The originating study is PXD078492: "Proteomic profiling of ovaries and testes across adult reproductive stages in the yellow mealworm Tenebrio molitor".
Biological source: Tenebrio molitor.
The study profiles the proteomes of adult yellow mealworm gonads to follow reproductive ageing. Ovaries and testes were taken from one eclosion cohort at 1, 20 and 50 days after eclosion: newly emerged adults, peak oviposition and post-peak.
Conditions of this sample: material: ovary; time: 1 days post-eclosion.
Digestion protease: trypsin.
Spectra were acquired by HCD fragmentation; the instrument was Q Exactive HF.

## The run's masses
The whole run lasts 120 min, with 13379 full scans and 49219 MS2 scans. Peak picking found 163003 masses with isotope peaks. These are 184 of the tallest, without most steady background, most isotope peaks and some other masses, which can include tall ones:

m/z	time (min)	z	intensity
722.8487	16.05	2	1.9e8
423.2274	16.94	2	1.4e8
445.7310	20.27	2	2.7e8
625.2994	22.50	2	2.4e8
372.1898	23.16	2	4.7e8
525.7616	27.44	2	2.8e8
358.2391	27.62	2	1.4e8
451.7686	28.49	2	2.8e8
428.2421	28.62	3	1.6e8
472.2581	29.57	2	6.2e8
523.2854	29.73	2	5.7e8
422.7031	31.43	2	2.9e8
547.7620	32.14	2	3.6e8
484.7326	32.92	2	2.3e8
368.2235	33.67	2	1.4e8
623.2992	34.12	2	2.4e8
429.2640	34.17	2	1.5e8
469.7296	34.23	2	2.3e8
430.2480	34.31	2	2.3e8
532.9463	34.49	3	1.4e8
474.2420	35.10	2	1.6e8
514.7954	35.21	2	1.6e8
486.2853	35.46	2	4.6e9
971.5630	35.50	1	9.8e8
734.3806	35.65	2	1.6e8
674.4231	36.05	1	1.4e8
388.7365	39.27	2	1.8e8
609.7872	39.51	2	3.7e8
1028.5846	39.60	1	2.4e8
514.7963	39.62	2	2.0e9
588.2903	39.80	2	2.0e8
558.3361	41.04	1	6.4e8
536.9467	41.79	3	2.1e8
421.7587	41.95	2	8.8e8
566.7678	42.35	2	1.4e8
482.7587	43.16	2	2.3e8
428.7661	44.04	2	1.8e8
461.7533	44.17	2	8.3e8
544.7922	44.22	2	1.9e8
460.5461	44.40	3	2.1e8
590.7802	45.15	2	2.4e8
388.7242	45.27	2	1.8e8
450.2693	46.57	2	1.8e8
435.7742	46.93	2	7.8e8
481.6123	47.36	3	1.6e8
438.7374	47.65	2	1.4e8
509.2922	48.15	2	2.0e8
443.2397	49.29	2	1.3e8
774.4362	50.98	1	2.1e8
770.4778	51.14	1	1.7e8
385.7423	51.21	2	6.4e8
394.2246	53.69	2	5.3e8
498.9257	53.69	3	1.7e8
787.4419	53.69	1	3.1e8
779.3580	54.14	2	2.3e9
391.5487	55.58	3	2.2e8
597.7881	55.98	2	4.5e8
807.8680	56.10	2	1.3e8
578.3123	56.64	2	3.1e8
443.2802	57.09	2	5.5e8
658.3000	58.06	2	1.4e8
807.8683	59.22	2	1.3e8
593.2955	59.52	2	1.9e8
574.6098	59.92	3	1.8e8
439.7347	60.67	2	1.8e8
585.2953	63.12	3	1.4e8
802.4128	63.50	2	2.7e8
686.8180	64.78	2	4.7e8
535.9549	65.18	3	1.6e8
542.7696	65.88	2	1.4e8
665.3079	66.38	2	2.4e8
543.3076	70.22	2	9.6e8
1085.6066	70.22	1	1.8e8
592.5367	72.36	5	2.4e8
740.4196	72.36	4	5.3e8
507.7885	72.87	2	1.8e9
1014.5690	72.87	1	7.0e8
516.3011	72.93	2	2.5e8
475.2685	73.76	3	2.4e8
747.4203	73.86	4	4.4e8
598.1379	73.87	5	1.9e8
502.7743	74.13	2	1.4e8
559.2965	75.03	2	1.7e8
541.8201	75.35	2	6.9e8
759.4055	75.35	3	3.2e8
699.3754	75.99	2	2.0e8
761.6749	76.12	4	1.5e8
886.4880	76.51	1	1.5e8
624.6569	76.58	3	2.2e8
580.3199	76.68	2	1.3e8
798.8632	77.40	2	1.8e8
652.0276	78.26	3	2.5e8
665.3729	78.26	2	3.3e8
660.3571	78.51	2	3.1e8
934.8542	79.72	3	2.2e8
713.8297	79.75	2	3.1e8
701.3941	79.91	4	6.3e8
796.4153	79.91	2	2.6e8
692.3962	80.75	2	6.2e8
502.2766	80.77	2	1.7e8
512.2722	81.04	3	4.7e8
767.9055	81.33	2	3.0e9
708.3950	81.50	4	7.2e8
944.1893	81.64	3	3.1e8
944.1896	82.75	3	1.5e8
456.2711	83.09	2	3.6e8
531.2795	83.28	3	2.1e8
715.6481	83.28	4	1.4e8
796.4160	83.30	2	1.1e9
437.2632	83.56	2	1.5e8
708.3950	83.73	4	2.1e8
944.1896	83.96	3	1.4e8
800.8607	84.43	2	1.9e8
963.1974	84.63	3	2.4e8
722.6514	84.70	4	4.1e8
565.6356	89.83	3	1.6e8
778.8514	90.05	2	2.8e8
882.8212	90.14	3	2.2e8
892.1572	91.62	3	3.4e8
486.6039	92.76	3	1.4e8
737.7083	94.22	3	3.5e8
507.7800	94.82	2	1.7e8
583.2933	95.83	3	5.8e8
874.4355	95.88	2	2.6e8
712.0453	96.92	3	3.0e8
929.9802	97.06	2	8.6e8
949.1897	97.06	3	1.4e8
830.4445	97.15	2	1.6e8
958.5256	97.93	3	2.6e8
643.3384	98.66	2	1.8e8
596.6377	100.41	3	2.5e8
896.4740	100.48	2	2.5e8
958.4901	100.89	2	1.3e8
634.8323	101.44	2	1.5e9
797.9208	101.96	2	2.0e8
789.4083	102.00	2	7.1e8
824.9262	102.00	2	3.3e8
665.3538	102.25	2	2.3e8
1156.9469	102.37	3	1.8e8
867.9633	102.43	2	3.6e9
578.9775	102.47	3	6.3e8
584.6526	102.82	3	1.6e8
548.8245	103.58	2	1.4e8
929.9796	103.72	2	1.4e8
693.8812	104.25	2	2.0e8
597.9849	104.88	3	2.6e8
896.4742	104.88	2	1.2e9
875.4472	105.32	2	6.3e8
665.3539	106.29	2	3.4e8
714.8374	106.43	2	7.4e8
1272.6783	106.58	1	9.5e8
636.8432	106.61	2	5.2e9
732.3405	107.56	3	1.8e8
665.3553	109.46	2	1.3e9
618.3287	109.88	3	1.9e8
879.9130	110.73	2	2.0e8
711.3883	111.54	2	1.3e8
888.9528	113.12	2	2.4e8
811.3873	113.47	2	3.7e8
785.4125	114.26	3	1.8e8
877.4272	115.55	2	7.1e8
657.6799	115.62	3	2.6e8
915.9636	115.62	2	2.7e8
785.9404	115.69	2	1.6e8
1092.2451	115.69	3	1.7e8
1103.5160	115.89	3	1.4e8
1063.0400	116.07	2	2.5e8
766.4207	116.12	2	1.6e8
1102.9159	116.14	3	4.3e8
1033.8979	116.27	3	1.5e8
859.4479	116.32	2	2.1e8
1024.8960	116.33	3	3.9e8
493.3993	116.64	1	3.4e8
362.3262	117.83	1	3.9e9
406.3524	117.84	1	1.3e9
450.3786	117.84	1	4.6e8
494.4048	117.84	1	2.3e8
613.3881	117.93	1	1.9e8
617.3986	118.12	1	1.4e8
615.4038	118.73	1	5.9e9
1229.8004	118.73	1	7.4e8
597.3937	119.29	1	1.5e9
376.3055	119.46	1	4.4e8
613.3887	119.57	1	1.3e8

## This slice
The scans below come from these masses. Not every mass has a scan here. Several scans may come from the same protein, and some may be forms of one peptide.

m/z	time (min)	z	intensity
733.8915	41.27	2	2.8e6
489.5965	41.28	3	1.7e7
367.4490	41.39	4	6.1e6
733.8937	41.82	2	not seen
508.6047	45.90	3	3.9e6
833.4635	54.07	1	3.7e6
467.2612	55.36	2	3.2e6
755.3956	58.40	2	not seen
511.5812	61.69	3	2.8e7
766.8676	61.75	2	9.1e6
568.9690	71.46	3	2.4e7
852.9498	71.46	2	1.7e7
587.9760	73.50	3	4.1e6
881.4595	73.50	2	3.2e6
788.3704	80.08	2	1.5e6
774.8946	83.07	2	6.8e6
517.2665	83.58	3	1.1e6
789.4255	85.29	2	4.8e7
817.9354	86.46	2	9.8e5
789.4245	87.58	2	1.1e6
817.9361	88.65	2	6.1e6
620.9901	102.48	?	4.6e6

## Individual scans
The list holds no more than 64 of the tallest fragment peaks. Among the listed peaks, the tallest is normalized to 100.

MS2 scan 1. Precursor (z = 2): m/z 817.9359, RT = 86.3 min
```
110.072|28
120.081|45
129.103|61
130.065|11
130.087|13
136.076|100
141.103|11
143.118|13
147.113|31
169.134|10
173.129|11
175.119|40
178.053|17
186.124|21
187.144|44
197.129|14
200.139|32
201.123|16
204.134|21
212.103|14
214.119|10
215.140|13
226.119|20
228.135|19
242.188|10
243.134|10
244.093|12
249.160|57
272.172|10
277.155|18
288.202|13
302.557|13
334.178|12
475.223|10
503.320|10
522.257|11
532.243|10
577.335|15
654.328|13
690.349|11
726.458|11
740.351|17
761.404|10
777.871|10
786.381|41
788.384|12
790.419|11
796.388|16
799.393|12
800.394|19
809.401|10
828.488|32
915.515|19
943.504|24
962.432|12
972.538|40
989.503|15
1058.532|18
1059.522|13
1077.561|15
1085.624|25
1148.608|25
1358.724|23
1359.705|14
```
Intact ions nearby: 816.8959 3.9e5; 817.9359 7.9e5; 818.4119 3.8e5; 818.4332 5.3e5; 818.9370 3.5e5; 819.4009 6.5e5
Fragment annotation: nothing assigned
Best candidate: no peptide assigned

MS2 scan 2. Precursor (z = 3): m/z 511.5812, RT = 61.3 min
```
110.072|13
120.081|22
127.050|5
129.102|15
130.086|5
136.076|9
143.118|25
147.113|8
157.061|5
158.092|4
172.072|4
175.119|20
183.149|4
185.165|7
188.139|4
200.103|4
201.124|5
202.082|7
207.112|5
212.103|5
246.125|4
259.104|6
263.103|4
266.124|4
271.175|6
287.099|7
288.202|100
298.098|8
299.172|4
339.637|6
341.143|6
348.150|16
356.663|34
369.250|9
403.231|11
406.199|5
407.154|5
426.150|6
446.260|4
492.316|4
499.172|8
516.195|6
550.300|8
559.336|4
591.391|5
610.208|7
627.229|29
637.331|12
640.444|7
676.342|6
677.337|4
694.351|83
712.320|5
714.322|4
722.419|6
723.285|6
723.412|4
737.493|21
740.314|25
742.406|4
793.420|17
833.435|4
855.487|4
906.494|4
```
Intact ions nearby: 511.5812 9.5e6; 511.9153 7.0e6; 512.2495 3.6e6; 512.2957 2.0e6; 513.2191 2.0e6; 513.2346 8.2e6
Fragment annotation: {"imm(H)": 110.072, "imm(F)": 120.081, "y1-NH3": 158.092, "y1": 175.119, "b2": 202.082, "internal FD": 263.103, "internal HQ": 266.124, "y2-NH3": 271.175, "y2": 288.202, "internal C(+57.02)H": 298.098, "y3": 403.231, "internal GSFD": 407.154, "b4": 499.172, "y4": 550.300, "b5-NH3": 610.208, "b5": 627.229, "y5": 637.331, "y6-H2O": 676.342, "y6": 694.351, "a6": 712.320, "b6-NH3": 723.285, "b6": 740.314, "y7": 793.420}
Best candidate: SNC(+57.02)HQLVGSFDIR (0.99)

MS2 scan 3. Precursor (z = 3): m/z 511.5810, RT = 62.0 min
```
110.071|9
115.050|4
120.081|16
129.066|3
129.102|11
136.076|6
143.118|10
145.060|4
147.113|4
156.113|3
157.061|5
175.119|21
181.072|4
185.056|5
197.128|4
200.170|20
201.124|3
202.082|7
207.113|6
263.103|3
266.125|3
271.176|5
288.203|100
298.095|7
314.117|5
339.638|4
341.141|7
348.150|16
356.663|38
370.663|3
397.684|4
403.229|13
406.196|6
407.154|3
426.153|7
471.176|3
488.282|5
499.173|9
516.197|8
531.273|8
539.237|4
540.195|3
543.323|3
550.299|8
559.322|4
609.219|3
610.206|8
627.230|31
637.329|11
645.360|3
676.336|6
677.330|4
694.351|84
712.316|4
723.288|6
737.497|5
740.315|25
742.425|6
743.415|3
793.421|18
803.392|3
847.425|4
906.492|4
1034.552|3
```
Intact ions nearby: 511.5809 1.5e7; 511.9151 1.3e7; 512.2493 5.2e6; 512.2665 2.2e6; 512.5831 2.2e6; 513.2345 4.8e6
Same precursor as scan 2. Shared peaks include that scan's b6, y1, y2, y3, y4, y5, y6 and y7.
Fragment annotation: {"imm(H)": 110.071, "imm(F)": 120.081, "internal GS": 145.060, "y1": 175.119, "b2-NH3": 185.056, "b2": 202.082, "internal FD": 263.103, "internal HQ": 266.125, "y2-NH3": 271.176, "y2": 288.203, "internal C(+57.02)H": 298.095, "b5++": 314.117, "b6++": 370.663, "y3": 403.229, "internal GSFD": 407.154, "internal C(+57.02)HQ": 426.153, "a4": 471.176, "b4": 499.173, "internal C(+57.02)HQL": 539.237, "internal NC(+57.02)HQ": 540.195, "y4": 550.299, "b5-H2O": 609.219, "b5-NH3": 610.206, "b5": 627.230, "y5": 637.329, "y6-H2O": 676.336, "y6-NH3": 677.330, "y6": 694.351, "a6": 712.316, "b6-NH3": 723.288, "b6": 740.315, "y7": 793.421, "y8": 906.492, "y9": 1034.552}
Best candidate: SNC(+57.02)HQLVGSFDIR (0.99)

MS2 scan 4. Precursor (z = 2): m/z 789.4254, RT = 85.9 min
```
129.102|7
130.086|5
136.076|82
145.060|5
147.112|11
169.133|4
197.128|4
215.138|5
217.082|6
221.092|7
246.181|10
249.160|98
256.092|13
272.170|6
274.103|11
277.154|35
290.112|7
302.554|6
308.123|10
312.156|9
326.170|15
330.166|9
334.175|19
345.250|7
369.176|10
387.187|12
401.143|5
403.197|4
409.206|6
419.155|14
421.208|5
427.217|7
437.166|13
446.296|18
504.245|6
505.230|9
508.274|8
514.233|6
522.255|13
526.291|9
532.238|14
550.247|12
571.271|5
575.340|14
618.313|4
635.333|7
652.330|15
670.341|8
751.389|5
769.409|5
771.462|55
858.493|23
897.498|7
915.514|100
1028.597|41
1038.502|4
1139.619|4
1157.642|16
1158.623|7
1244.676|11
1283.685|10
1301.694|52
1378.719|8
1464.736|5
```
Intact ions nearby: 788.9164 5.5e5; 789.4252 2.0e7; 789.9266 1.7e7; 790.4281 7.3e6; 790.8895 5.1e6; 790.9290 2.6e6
Fragment annotation: {"y1-H2O": 129.102, "y1-NH3": 130.086, "imm(Y)": 136.076, "internal GS": 145.060, "y1": 147.112, "internal PV-CO": 169.133, "internal PV": 197.128, "internal SE": 217.082, "internal YG": 221.092, "y2": 246.181, "a2": 249.160, "internal GSE-H2O": 256.092, "internal GSE": 274.103, "b2": 277.154, "internal YGS-H2O": 290.112, "internal YGS": 308.123, "internal SEL-H2O": 312.156, "internal PVE": 326.170, "internal SEL": 330.166, "b3": 334.175, "y3": 345.250, "internal GSEL": 387.187, "b4-H2O": 403.197, "b4": 421.208, "internal PVET": 427.217, "internal YGSE": 437.166, "y4": 446.296, "a5": 522.255, "internal PVETV": 526.291, "b5-H2O": 532.238, "b5": 550.247, "y5": 575.340, "y7": 771.462, "y8": 858.493, "y9-H2O": 897.498, "y9": 915.514, "y10": 1028.597, "y11-H2O": 1139.619, "y11": 1157.642, "y12": 1244.676, "y13-H2O": 1283.685, "y13": 1301.694}
Best candidate: IYGSELGSPVETVVK (0.99)

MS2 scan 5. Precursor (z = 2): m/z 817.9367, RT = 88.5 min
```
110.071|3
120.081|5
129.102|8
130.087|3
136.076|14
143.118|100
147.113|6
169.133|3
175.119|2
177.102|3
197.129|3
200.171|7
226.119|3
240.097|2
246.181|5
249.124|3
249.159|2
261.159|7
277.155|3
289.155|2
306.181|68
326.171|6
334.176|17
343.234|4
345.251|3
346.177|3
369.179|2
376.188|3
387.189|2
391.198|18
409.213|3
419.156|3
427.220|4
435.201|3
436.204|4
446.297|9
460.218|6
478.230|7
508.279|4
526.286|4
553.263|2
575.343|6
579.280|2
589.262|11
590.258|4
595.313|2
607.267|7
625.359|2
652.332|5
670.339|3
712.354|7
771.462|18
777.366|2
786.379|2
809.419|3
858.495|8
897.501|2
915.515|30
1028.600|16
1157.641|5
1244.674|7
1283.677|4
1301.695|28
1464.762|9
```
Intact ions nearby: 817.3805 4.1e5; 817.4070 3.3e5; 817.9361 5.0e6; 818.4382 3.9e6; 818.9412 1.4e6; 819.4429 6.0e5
Against scan 4, this peptide measures about 57.02 Da heavier. Recurring here: scan 4's y5, y7, y8, y9, y10, y11, y12 and y13. Shifted by that mass: that scan's b2 to 334.176, b3 to 391.198, b4 to 478.230, b5 to 607.267.
Fragment annotation: {"y1-H2O": 129.102, "y1-NH3": 130.087, "imm(Y)": 136.076, "a1": 143.118, "y1": 147.113, "internal PV-CO": 169.133, "internal PV": 197.129, "y2": 246.181, "a2": 306.181, "internal PVE": 326.171, "b2": 334.176, "y3": 345.251, "internal GSEL": 387.189, "b3": 391.198, "internal PVET": 427.220, "y4": 446.297, "b4-H2O": 460.218, "b4": 478.230, "internal PVETV": 526.286, "y5": 575.343, "a5": 579.280, "b5-H2O": 589.262, "b5": 607.267, "internal PVETVV": 625.359, "y7": 771.462, "parent-NH3++": 809.419, "y8": 858.495, "y9-H2O": 897.501, "y9": 915.515, "y10": 1028.600, "y11": 1157.641, "y12": 1244.674, "y13-H2O": 1283.677, "y13": 1301.695, "y14": 1464.762}
Best candidate: (+57.02)-IYGSELGSPVETVVK (0.85)

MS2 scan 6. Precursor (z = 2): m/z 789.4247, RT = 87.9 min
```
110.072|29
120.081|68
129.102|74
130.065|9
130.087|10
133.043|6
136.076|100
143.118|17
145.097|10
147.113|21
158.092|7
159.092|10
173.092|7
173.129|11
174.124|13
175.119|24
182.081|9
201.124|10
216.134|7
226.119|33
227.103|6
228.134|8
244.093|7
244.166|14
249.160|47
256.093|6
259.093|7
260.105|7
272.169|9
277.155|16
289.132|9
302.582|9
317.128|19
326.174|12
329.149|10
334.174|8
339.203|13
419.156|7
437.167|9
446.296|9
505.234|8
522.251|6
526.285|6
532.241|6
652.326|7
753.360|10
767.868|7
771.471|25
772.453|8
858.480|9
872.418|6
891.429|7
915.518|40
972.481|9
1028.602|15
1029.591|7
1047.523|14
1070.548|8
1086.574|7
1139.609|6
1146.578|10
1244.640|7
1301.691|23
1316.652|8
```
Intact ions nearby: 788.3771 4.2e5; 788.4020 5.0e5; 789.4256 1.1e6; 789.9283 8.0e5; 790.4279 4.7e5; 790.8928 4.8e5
The same precursor as scan 4, but 2 min later. Shared peaks include that scan's b3, y1, y4, y7, y8, y9, y10 and y13.
Fragment annotation: {"y1-H2O": 129.102, "y1-NH3": 130.087, "imm(Y)": 136.076, "y1": 147.113, "a2": 249.160, "b2": 277.155, "internal PVE": 326.174, "b3": 334.174, "internal YGSE": 437.167, "y4": 446.296, "internal PVETV": 526.285, "b5-H2O": 532.241, "y7": 771.471, "y8": 858.480, "y9": 915.518, "y10": 1028.602, "y11-H2O": 1139.609, "y13": 1301.691}
Best candidate: IYGSELGSPVETVVK (0.99)

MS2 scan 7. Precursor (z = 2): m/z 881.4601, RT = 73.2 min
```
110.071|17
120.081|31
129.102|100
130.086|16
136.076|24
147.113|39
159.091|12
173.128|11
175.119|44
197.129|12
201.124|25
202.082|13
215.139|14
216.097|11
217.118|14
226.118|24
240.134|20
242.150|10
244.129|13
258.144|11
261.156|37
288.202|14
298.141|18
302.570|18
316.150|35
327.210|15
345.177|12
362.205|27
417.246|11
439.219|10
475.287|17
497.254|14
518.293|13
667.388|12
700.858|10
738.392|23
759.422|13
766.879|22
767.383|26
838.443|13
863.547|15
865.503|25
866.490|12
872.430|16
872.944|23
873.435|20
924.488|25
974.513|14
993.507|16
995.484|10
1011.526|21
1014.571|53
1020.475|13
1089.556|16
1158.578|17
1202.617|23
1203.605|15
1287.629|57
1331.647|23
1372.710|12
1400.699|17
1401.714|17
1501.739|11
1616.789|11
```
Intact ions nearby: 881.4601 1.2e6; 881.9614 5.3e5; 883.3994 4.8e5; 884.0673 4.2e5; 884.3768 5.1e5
Fragment annotation: {"imm(F)": 120.081, "y1-H2O": 129.102, "y1-NH3": 130.086, "y1": 147.113, "y2-NH3": 244.129, "y2": 261.156, "b2": 327.210, "y3-NH3": 345.177, "y3": 362.205, "y4": 475.287, "b9-H2O++": 497.254, "b12++": 700.858, "b6": 738.392, "y7": 838.443, "parent-NH3++": 872.944, "b8": 924.488, "b9-H2O": 993.507, "b9": 1011.526, "b10": 1158.578, "b11": 1287.629, "a12": 1372.710, "b12": 1400.699, "b12 iso1": 1401.714, "b13": 1501.739}
Best candidate: (+57.02)-RLPQADSVSFELTNK (0.50); or RLPQAD(+57.02)SVSFELTNK (0.10)

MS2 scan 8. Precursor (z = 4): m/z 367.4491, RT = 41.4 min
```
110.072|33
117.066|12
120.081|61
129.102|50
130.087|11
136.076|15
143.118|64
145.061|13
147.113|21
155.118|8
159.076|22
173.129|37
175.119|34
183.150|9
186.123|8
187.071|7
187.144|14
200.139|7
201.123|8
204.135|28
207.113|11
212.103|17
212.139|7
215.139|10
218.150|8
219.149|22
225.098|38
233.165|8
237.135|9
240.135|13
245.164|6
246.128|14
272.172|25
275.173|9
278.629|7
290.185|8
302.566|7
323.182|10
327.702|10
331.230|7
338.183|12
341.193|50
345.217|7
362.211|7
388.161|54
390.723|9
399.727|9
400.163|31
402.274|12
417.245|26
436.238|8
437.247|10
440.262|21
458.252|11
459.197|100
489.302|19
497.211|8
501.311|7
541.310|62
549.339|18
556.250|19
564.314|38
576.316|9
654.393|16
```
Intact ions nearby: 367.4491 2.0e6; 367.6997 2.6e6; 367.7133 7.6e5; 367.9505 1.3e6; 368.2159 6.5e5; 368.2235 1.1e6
Fragment annotation: {"imm(H)": 110.072, "internal GS-CO": 117.066, "y1-H2O": 129.102, "y1-NH3": 130.087, "imm(Y)": 136.076, "internal GS": 145.061, "y1": 147.113, "internal SL-CO": 173.129, "y2-H2O": 186.123, "internal LT-CO": 187.144, "internal SL": 201.123, "y2": 204.135, "internal LT": 215.139, "b2": 225.098, "internal VH": 237.135, "b5++": 278.629, "y3-H2O": 323.182, "y6++": 327.702, "internal TVH": 338.183, "y3": 341.193, "y7-H2O++": 362.211, "b3": 388.161, "y8-H2O++": 390.723, "y8++": 399.727, "y4": 440.262, "b4": 459.197, "y5": 541.310, "b5": 556.250, "y6": 654.393}
Best candidate: SHYAPLGSLTVHGK (0.99)

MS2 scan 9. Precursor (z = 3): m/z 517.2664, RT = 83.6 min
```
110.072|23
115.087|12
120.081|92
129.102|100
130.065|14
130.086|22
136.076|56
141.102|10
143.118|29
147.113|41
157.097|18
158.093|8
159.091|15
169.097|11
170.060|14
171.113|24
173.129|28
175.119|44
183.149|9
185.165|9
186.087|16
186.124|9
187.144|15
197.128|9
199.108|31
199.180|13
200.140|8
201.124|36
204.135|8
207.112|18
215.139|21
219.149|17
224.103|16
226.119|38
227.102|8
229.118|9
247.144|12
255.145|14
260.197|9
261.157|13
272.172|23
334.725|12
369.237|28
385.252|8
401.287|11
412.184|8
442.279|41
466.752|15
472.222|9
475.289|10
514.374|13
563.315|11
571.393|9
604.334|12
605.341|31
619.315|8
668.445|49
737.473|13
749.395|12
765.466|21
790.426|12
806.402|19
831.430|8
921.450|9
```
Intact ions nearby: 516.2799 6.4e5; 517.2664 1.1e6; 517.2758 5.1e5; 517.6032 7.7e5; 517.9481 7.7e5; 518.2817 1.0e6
Fragment annotation: {"imm(F)": 120.081, "y1-H2O": 129.102, "y1-NH3": 130.086, "y1": 147.113, "a2": 183.149, "y2": 261.157, "y4": 475.289, "y5": 604.334, "y5 iso1": 605.341}
Best candidate: LPQADSVSFELTNK picked at isotope +1 (0.50)

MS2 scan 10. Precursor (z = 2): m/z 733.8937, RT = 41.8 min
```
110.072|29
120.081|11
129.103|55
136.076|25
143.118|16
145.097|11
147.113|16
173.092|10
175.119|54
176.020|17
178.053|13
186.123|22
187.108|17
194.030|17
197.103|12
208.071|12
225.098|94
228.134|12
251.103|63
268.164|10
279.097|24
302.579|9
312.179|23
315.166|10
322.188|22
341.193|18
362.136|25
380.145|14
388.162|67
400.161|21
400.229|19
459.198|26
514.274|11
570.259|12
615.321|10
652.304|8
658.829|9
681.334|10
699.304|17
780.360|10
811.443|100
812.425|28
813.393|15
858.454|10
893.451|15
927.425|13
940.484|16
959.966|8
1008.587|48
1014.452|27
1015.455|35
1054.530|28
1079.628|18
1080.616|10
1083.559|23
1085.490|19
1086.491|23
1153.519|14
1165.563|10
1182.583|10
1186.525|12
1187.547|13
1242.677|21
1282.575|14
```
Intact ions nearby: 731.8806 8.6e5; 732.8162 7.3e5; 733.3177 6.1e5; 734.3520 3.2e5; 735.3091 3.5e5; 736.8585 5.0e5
The same neutral mass as scan 8, in a different charge state and at about the same time. The peaks in common include that scan's b2, b3, b4, y1 and y3.
Fragment annotation: {"imm(H)": 110.072, "y1-H2O": 129.103, "imm(Y)": 136.076, "y1": 147.113, "y2-H2O": 186.123, "y2-NH3": 187.108, "a2": 197.103, "b2": 225.098, "internal PLG": 268.164, "y3": 341.193, "b3": 388.162, "b4": 459.198, "b10++": 514.274, "b8": 813.393, "y10": 1008.587, "y11": 1079.628, "y12": 1242.677}
Best candidate: SHYAPLGSLTVHGK (0.99)

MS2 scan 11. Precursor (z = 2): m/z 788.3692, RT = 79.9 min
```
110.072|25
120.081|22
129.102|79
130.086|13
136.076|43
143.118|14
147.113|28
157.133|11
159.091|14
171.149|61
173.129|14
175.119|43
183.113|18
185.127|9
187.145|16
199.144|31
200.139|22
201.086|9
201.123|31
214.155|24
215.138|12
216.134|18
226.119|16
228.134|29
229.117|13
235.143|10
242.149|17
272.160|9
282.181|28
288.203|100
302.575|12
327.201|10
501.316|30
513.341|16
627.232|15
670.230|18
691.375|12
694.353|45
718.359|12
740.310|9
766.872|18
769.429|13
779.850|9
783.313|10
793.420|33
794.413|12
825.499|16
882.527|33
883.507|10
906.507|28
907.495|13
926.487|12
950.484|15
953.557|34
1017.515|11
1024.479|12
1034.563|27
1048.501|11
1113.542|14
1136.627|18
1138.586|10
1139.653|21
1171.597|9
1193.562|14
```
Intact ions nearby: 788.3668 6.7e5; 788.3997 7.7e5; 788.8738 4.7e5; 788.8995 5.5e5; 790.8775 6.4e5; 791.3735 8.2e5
Relative to scan 2, the neutral mass is about 43.00 Da heavier. Shared peaks include that scan's y1, y2, y6 and y7. Moved by the same mass: that scan's b5 to 670.230, b6 to 783.313.
Fragment annotation: {"imm(H)": 110.072, "imm(F)": 120.081, "y1": 175.119, "y2": 288.203, "b5": 670.230, "y6": 694.353, "parent-NH3++": 779.850, "b6": 783.313, "y7": 793.420, "y8": 906.507, "y9": 1034.563}
Best candidate: (+43.01)-SNC(+57.02)HQLVGSFDIR (0.60)

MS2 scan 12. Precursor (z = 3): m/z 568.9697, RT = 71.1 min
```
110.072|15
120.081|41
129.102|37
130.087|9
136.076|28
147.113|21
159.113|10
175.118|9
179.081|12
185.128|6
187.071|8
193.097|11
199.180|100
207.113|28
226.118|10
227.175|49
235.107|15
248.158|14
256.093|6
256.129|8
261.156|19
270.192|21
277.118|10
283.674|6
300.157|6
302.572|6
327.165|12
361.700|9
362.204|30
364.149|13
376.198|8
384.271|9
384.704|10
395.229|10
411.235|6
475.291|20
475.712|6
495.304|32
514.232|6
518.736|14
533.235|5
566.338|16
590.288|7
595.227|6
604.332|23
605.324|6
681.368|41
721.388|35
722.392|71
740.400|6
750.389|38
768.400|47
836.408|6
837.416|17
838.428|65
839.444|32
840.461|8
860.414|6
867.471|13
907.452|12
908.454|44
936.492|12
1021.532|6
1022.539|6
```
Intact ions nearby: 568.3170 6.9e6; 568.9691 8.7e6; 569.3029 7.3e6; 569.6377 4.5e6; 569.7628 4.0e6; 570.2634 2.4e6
Fragment annotation: {"imm(F)": 120.081, "y1-H2O": 129.102, "y1-NH3": 130.087, "y1": 147.113, "b3-H2O++": 175.118, "internal AD": 187.071, "internal SF-CO": 207.113, "internal PQ": 226.118, "internal SF": 235.107, "b4++": 248.158, "y2": 261.156, "b2": 270.192, "internal FE": 277.118, "b5++": 283.674, "y3": 362.204, "internal SFE": 364.149, "y6++": 376.198, "b7++": 384.704, "y4": 475.291, "b4": 495.304, "b5": 566.338, "y5": 604.332, "b6": 681.368, "a7": 740.400, "b7-H2O": 750.389, "b7": 768.400, "y7": 838.428, "b8": 867.471, "b9-H2O": 936.492}
Best candidate: RLPQADSVSFELTNK (0.99)

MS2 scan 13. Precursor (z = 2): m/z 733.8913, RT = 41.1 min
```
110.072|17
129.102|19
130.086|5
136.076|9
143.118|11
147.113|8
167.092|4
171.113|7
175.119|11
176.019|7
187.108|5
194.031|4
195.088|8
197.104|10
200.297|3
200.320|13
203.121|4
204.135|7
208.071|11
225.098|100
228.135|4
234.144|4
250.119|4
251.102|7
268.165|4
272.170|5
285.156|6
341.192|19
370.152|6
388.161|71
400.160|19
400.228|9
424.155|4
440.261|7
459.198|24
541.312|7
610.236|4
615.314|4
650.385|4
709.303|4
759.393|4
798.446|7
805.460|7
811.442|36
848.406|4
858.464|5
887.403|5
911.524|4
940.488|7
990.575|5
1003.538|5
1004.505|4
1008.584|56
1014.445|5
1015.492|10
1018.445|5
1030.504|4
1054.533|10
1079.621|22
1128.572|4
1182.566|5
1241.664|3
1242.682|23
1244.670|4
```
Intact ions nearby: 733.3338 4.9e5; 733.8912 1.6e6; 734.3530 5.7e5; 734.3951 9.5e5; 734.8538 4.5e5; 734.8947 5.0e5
Same neutral mass as scan 8, at another charge and at about the same time. Recurring here: scan 8's b2, b3, b4, y1, y2, y3, y4 and y5.
Fragment annotation: {"imm(H)": 110.072, "y1-H2O": 129.102, "y1-NH3": 130.086, "imm(Y)": 136.076, "internal LG-CO": 143.118, "y1": 147.113, "internal HG-CO": 167.092, "internal LG": 171.113, "y2-NH3": 187.108, "internal HG": 195.088, "a2": 197.104, "y2": 204.135, "b2": 225.098, "internal PLG": 268.165, "y3": 341.192, "b3-H2O": 370.152, "b3": 388.161, "y4": 440.261, "b4": 459.198, "y5": 541.312, "y8": 798.446, "y9": 911.524, "y10-H2O": 990.575, "y10": 1008.584, "y11": 1079.621, "y12": 1242.682}
Best candidate: SHYAPLGSLTVHGK (0.99)

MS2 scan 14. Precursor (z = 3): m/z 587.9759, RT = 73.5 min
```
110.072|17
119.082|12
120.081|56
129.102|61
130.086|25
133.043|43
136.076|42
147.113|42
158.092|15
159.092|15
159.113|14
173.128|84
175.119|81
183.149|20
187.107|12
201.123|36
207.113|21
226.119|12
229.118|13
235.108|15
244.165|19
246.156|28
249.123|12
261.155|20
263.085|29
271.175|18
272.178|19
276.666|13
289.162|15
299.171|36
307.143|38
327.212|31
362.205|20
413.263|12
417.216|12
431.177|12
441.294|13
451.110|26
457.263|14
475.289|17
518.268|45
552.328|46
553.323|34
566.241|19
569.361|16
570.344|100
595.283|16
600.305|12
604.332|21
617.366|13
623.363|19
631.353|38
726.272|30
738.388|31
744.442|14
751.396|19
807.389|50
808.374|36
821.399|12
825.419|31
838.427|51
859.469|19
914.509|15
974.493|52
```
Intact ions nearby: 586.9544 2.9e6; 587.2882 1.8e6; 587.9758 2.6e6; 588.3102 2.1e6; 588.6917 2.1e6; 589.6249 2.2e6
Compared with scan 12, the neutral mass is about 57.02 Da heavier. Shared peaks include that scan's y1, y2, y3, y4, y5 and y7. Shifted by that mass, divided by the ion's charge: that scan's b2 to 327.212, b4 to 552.328, b4++ to 276.666, b5 to 623.363, b6 to 738.388.
Fragment annotation: {"imm(F)": 120.081, "y1-H2O": 129.102, "y1-NH3": 130.086, "y1": 147.113, "y2": 261.155, "b4++": 276.666, "b2": 327.212, "y3": 362.205, "y4": 475.289, "b4": 552.328, "y5": 604.332, "b5": 623.363, "b6": 738.388, "y6": 751.396, "y7-NH3": 821.399, "b7": 825.419, "y7": 838.427}
Best candidate: (+57.02)-RLPQADSVSFELTNK (0.70)

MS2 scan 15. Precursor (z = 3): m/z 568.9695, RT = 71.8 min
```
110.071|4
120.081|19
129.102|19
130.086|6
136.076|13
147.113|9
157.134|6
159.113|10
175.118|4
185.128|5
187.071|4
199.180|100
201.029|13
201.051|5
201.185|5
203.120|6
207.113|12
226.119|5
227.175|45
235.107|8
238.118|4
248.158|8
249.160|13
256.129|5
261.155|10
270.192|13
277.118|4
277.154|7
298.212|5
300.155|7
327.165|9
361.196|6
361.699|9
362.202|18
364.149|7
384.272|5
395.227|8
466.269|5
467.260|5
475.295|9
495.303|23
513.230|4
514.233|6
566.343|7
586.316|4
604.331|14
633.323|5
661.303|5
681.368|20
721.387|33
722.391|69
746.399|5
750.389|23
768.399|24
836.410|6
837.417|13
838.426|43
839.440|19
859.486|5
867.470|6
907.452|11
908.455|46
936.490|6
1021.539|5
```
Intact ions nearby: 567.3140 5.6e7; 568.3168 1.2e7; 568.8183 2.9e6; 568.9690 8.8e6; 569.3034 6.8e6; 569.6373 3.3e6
Same precursor as scan 12. The peaks in common include that scan's b6, b7, b8, y1, y2, y3, y5 and y7.
Fragment annotation: {"imm(F)": 120.081, "y1-H2O": 129.102, "y1-NH3": 130.086, "y1": 147.113, "b3-H2O++": 175.118, "b4++": 248.158, "y2": 261.155, "b2": 270.192, "y3": 362.202, "internal SFE": 364.149, "b4": 495.303, "b5": 566.343, "y5-H2O": 586.316, "y5": 604.331, "b6": 681.368, "b7-H2O": 750.389, "b7": 768.399, "y7": 838.426, "b8": 867.470, "b9-H2O": 936.490}
Best candidate: RLPQADSVSFELTNK (0.99)

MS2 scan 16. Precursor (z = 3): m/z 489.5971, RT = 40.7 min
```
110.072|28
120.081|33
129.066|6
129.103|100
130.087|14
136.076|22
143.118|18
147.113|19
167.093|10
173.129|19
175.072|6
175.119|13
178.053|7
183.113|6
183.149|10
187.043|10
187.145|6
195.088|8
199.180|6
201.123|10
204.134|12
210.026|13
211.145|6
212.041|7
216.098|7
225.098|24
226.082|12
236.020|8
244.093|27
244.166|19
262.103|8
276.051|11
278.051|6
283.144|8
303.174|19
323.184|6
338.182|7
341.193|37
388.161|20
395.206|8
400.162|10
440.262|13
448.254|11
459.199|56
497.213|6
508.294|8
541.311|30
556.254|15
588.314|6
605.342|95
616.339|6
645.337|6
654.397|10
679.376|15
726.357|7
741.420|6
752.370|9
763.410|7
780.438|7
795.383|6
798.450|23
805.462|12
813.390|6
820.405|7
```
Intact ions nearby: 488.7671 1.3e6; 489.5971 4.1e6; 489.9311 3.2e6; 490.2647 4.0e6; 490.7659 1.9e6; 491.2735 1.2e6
Same neutral mass as scan 13, in a different charge state and at about the same time. The peaks in common include that scan's b3, b4, y1, y2, y3, y4, y5 and y8.
Fragment annotation: {"imm(H)": 110.072, "y1-H2O": 129.103, "y1-NH3": 130.087, "imm(Y)": 136.076, "y1": 147.113, "y2": 204.134, "b2": 225.098, "y3-H2O": 323.184, "internal TVH": 338.182, "y3": 341.193, "b3": 388.161, "internal TVHG": 395.206, "y4": 440.262, "b4": 459.199, "y5": 541.311, "b5": 556.254, "y6": 654.397, "b7": 726.357, "y7": 741.420, "y8-H2O": 780.438, "b8-H2O": 795.383, "y8": 798.450, "b8": 813.390}
Best candidate: SHYAPLGSLTVHGK (0.99)

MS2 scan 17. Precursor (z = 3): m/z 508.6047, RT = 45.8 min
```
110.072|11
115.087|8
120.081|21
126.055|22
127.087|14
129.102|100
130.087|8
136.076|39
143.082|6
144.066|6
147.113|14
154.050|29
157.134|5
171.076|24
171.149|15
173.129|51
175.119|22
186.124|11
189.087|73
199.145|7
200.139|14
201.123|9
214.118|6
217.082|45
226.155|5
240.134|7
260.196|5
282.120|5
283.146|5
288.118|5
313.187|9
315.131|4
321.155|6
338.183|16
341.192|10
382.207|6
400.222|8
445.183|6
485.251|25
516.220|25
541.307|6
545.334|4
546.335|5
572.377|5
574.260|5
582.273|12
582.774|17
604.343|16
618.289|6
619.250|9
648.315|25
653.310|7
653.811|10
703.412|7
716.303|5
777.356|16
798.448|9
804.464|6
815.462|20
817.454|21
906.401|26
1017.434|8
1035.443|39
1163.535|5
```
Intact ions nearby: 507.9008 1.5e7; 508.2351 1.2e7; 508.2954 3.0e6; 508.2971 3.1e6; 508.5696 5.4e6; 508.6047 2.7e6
Fragment annotation: {"imm(H)": 110.072, "y1-H2O": 129.102, "y1-NH3": 130.087, "imm(Y)": 136.076, "y1": 147.113, "y2-H2O": 186.124, "b2": 282.120, "y3": 341.192, "b3": 445.183, "b4": 516.220, "y5": 541.307, "y8": 798.448}
Best candidate: (+57.02)-SHYAPLGSLTVHGK (0.20); or SH(+57.02)YAPLGSLTVHGK (0.15)

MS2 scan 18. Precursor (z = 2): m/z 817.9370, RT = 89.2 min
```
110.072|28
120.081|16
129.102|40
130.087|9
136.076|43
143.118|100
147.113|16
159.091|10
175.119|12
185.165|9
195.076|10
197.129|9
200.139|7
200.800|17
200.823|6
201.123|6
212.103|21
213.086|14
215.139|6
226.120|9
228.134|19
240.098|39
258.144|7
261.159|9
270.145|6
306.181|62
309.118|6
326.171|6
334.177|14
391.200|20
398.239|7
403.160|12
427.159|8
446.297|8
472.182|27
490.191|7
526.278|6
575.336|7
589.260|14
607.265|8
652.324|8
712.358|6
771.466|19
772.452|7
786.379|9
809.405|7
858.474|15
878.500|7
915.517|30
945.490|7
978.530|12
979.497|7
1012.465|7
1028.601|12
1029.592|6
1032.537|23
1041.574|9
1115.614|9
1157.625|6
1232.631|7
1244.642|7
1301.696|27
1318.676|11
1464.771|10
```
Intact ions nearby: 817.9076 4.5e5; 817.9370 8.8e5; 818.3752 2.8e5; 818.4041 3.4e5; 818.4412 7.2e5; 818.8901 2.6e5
The same precursor as scan 5. Recurring here: scan 5's y4, y5, y7, y9, y10, y11, y13 and y14.
Fragment annotation: {"y1-H2O": 129.102, "y1-NH3": 130.087, "imm(Y)": 136.076, "a1": 143.118, "y1": 147.113, "internal PV": 197.129, "internal TV": 201.123, "internal LGS": 258.144, "a2": 306.181, "internal PVE": 326.171, "b2": 334.177, "b3": 391.200, "y4": 446.297, "y5": 575.336, "b5-H2O": 589.260, "b5": 607.265, "y7": 771.466, "y9": 915.517, "y10": 1028.601, "y11": 1157.625, "y13": 1301.696, "y14": 1464.771}
Best candidate: (+57.02)-IYGSELGSPVETVVK (0.85)

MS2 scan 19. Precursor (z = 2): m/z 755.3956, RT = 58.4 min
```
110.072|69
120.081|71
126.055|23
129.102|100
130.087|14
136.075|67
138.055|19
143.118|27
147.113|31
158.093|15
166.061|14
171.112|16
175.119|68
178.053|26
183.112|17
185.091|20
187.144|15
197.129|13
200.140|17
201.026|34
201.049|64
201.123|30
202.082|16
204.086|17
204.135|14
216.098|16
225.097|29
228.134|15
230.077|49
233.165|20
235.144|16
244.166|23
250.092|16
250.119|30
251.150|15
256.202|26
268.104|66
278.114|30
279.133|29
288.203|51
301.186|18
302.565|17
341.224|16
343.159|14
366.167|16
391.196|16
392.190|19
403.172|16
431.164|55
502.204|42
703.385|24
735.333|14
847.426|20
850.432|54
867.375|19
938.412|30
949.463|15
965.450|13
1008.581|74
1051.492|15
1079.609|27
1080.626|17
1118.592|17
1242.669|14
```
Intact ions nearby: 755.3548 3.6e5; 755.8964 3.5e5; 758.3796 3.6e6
Fragment annotation: {"imm(H)": 110.072, "y1-H2O": 129.102, "y1-NH3": 130.087, "imm(Y)": 136.075, "y1": 147.113, "y2": 204.135, "b2-H2O": 250.092, "b2": 268.104, "a3": 403.172, "b3": 431.164, "b4": 502.204, "y10": 1008.581, "y11": 1079.609, "y12": 1242.669}
Best candidate: (+43.01)-SHYAPLGSLTVHGK (0.40)

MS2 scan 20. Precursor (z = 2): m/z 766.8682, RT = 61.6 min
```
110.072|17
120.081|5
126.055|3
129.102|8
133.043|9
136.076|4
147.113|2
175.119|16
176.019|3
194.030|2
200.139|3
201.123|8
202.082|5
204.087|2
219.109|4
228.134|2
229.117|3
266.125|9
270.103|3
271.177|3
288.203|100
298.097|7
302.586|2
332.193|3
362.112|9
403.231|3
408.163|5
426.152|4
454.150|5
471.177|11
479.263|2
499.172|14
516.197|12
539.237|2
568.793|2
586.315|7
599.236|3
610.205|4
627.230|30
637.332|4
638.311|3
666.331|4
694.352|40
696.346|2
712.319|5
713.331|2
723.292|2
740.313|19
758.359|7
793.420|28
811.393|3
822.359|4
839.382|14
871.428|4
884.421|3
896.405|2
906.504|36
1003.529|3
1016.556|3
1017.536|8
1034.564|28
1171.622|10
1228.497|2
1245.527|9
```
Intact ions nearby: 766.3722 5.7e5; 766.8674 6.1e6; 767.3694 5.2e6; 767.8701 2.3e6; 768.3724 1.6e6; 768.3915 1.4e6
Same neutral mass as scan 2, in a different charge state and at about the same time. Shared peaks include that scan's b5, b6, y1, y2, y3, y5, y6 and y7.
Fragment annotation: {"imm(H)": 110.072, "imm(F)": 120.081, "imm(C(cam))": 133.043, "y1": 175.119, "internal DI-CO": 201.123, "b2": 202.082, "internal DI": 229.117, "internal HQ": 266.125, "internal C(+57.02)H-CO": 270.103, "y2-NH3": 271.177, "y2": 288.203, "internal C(+57.02)H": 298.097, "b3": 362.112, "y3": 403.231, "internal C(+57.02)HQ": 426.152, "a4": 471.177, "b4": 499.172, "internal C(+57.02)HQL": 539.237, "y10++": 586.315, "a5": 599.236, "b5-NH3": 610.205, "b5": 627.230, "y5": 637.332, "y11++": 666.331, "y6": 694.352, "a6": 712.319, "b6-NH3": 723.292, "b6": 740.313, "parent-NH3++": 758.359, "y7": 793.420, "a7": 811.393, "b7-NH3": 822.359, "b7": 839.382, "b8": 896.405, "y8": 906.504, "y9-H2O": 1016.556, "y9-NH3": 1017.536, "y9": 1034.564, "y10": 1171.622, "b11-NH3": 1228.497, "b11": 1245.527}
Best candidate: SNC(+57.02)HQLVGSFDIR (0.99)

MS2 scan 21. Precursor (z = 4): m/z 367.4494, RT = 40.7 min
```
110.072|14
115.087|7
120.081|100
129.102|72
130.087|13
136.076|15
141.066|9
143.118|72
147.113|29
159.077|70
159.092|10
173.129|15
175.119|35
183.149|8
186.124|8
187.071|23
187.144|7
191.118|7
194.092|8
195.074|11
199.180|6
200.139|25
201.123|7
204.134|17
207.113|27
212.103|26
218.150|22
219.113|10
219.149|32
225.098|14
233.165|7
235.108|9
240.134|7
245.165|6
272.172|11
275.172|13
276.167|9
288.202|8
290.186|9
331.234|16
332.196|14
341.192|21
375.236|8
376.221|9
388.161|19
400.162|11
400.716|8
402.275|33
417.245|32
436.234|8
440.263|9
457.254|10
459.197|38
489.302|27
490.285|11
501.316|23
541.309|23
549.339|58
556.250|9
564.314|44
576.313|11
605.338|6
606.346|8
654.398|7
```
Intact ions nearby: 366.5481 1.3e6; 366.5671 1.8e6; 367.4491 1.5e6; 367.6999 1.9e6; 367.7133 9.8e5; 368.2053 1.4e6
The same neutral mass as scan 13, at another charge and at about the same time. Recurring here: that scan's b2, b3, b4, y1, y2, y3, y4 and y5.
Fragment annotation: {"imm(H)": 110.072, "y1-H2O": 129.102, "y1-NH3": 130.087, "imm(Y)": 136.076, "y1": 147.113, "y2-H2O": 186.124, "y2": 204.134, "b2": 225.098, "y3": 341.192, "b3": 388.161, "y4": 440.263, "b4": 459.197, "y5": 541.309, "b5": 556.250, "y6": 654.398}
Best candidate: SHYAPLGSLTVHGK (0.99)

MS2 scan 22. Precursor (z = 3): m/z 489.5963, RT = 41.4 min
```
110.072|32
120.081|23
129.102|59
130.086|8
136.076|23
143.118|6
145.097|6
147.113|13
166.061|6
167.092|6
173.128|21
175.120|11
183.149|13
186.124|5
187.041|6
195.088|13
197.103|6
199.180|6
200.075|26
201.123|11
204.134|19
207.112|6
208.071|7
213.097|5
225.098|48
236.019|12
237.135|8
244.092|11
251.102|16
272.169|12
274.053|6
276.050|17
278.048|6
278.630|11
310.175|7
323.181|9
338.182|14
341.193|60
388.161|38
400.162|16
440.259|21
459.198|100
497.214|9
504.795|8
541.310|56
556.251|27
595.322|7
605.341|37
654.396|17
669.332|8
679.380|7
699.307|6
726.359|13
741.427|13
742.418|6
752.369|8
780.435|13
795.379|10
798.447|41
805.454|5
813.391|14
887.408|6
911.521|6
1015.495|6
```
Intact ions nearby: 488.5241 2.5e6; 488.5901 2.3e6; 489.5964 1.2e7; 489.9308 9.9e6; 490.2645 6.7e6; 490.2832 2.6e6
The same neutral mass as scan 8, at another charge and at about the same time. The peaks in common include scan 8's b5, b5++, y1, y2, y3, y4, y5 and y6.
Fragment annotation: {"imm(H)": 110.072, "y1-H2O": 129.102, "y1-NH3": 130.086, "imm(Y)": 136.076, "y1": 147.113, "internal HG-CO": 167.092, "internal SL-CO": 173.128, "y2-H2O": 186.124, "internal HG": 195.088, "a2": 197.103, "internal SL": 201.123, "y2": 204.134, "b2": 225.098, "internal VH": 237.135, "b5++": 278.630, "y3-H2O": 323.181, "internal TVH": 338.182, "y3": 341.193, "b3": 388.161, "y4": 440.259, "b4": 459.198, "y10++": 504.795, "y5": 541.310, "b5": 556.251, "y6": 654.396, "b6": 669.332, "b7": 726.359, "y7": 741.427, "y8-H2O": 780.435, "b8-H2O": 795.379, "y8": 798.447, "b8": 813.391, "y9": 911.521}
Best candidate: SHYAPLGSLTVHGK (0.99)

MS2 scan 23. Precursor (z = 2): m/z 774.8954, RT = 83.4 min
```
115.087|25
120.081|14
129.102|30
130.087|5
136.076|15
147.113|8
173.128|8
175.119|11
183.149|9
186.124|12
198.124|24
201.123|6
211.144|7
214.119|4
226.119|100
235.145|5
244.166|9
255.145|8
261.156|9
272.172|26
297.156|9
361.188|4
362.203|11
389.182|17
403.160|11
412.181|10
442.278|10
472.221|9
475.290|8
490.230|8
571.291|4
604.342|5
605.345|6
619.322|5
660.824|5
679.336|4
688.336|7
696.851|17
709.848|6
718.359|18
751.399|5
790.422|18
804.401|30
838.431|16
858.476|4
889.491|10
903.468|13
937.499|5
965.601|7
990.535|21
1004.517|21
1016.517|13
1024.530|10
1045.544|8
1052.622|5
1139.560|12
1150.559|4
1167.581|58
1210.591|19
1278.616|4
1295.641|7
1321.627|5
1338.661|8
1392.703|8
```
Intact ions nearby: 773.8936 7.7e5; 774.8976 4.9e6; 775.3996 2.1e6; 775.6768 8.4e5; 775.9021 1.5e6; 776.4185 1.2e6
Compared with scan 15, this peptide measures about 156.11 Da lighter. The peaks in common include that scan's y1, y2, y3 and y7.
Fragment annotation: {"imm(F)": 120.081, "y1-H2O": 129.102, "y1-NH3": 130.087, "y1": 147.113, "a2": 183.149, "b2": 211.144, "y2": 261.156, "internal PQA": 297.156, "y3": 362.203, "internal PQAD": 412.181, "y4": 475.290, "y12-H2O++": 660.824, "y13-NH3++": 709.848, "y13++": 718.359, "y6": 751.399, "y7": 838.431, "y8": 937.499, "y9": 1024.530, "y10": 1139.560, "y11": 1210.591, "y12-NH3": 1321.627, "y12": 1338.661}
Best candidate: LPQADSVSFELTNK (0.99)

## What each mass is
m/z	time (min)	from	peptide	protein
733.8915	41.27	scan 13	SHYAPLGSLTVHGK	Apolipophorin (A0A8J6LD42)
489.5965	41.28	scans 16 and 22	SHYAPLGSLTVHGK	Apolipophorin (A0A8J6LD42)
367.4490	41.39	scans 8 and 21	SHYAPLGSLTVHGK	Apolipophorin (A0A8J6LD42)
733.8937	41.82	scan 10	SHYAPLGSLTVHGK	Apolipophorin (A0A8J6LD42)
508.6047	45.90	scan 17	(+57.02)-SHYAPLGSLTVHGK (only a guess)	Apolipophorin (A0A8J6LD42), if the peptide is right
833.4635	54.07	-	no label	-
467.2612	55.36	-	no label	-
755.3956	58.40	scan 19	(+43.01)-SHYAPLGSLTVHGK (only a guess)	Apolipophorin (A0A8J6LD42), if the peptide is right
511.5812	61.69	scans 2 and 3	SNC(+57.02)HQLVGSFDIR	Apolipophorin (A0A8J6LD42)
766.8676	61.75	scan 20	SNC(+57.02)HQLVGSFDIR	Apolipophorin (A0A8J6LD42)
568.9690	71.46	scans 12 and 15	RLPQADSVSFELTNK	Apolipophorin (A0A8J6LD42)
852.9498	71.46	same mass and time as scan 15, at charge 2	RLPQADSVSFELTNK	Apolipophorin (A0A8J6LD42)
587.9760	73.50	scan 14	(+57.02)-RLPQADSVSFELTNK (uncertain)	Apolipophorin (A0A8J6LD42), if the peptide is right
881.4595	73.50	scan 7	(+57.02)-RLPQADSVSFELTNK (only a guess)	Apolipophorin (A0A8J6LD42), if the peptide is right
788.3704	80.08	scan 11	(+43.01)-SNC(+57.02)HQLVGSFDIR (uncertain)	Apolipophorin (A0A8J6LD42), if the peptide is right
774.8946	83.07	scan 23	LPQADSVSFELTNK	Apolipophorin (A0A8J6LD42)
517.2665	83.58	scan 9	LPQADSVSFELTNK picked at isotope +1 (only a guess)	Apolipophorin (A0A8J6LD42), if the peptide is right
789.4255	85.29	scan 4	IYGSELGSPVETVVK	Apolipophorin (A0A8J6LD42)
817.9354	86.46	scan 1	no label	-
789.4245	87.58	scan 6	IYGSELGSPVETVVK	Apolipophorin (A0A8J6LD42)
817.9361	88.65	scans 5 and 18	(+57.02)-IYGSELGSPVETVVK	Apolipophorin (A0A8J6LD42)
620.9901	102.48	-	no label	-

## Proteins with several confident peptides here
- Scans 2, 3, 4, 5, 6, 8, 10, 12, 13, 15, 16, 18, 20, 21, 22 and 23: 5 peptides of Apolipophorin (GEV33_014302, A0A8J6LD42). These scans cover residues 1616-1672 of its 3355 residues. Scans 7, 9, 11, 14, 17 and 19 may belong here too.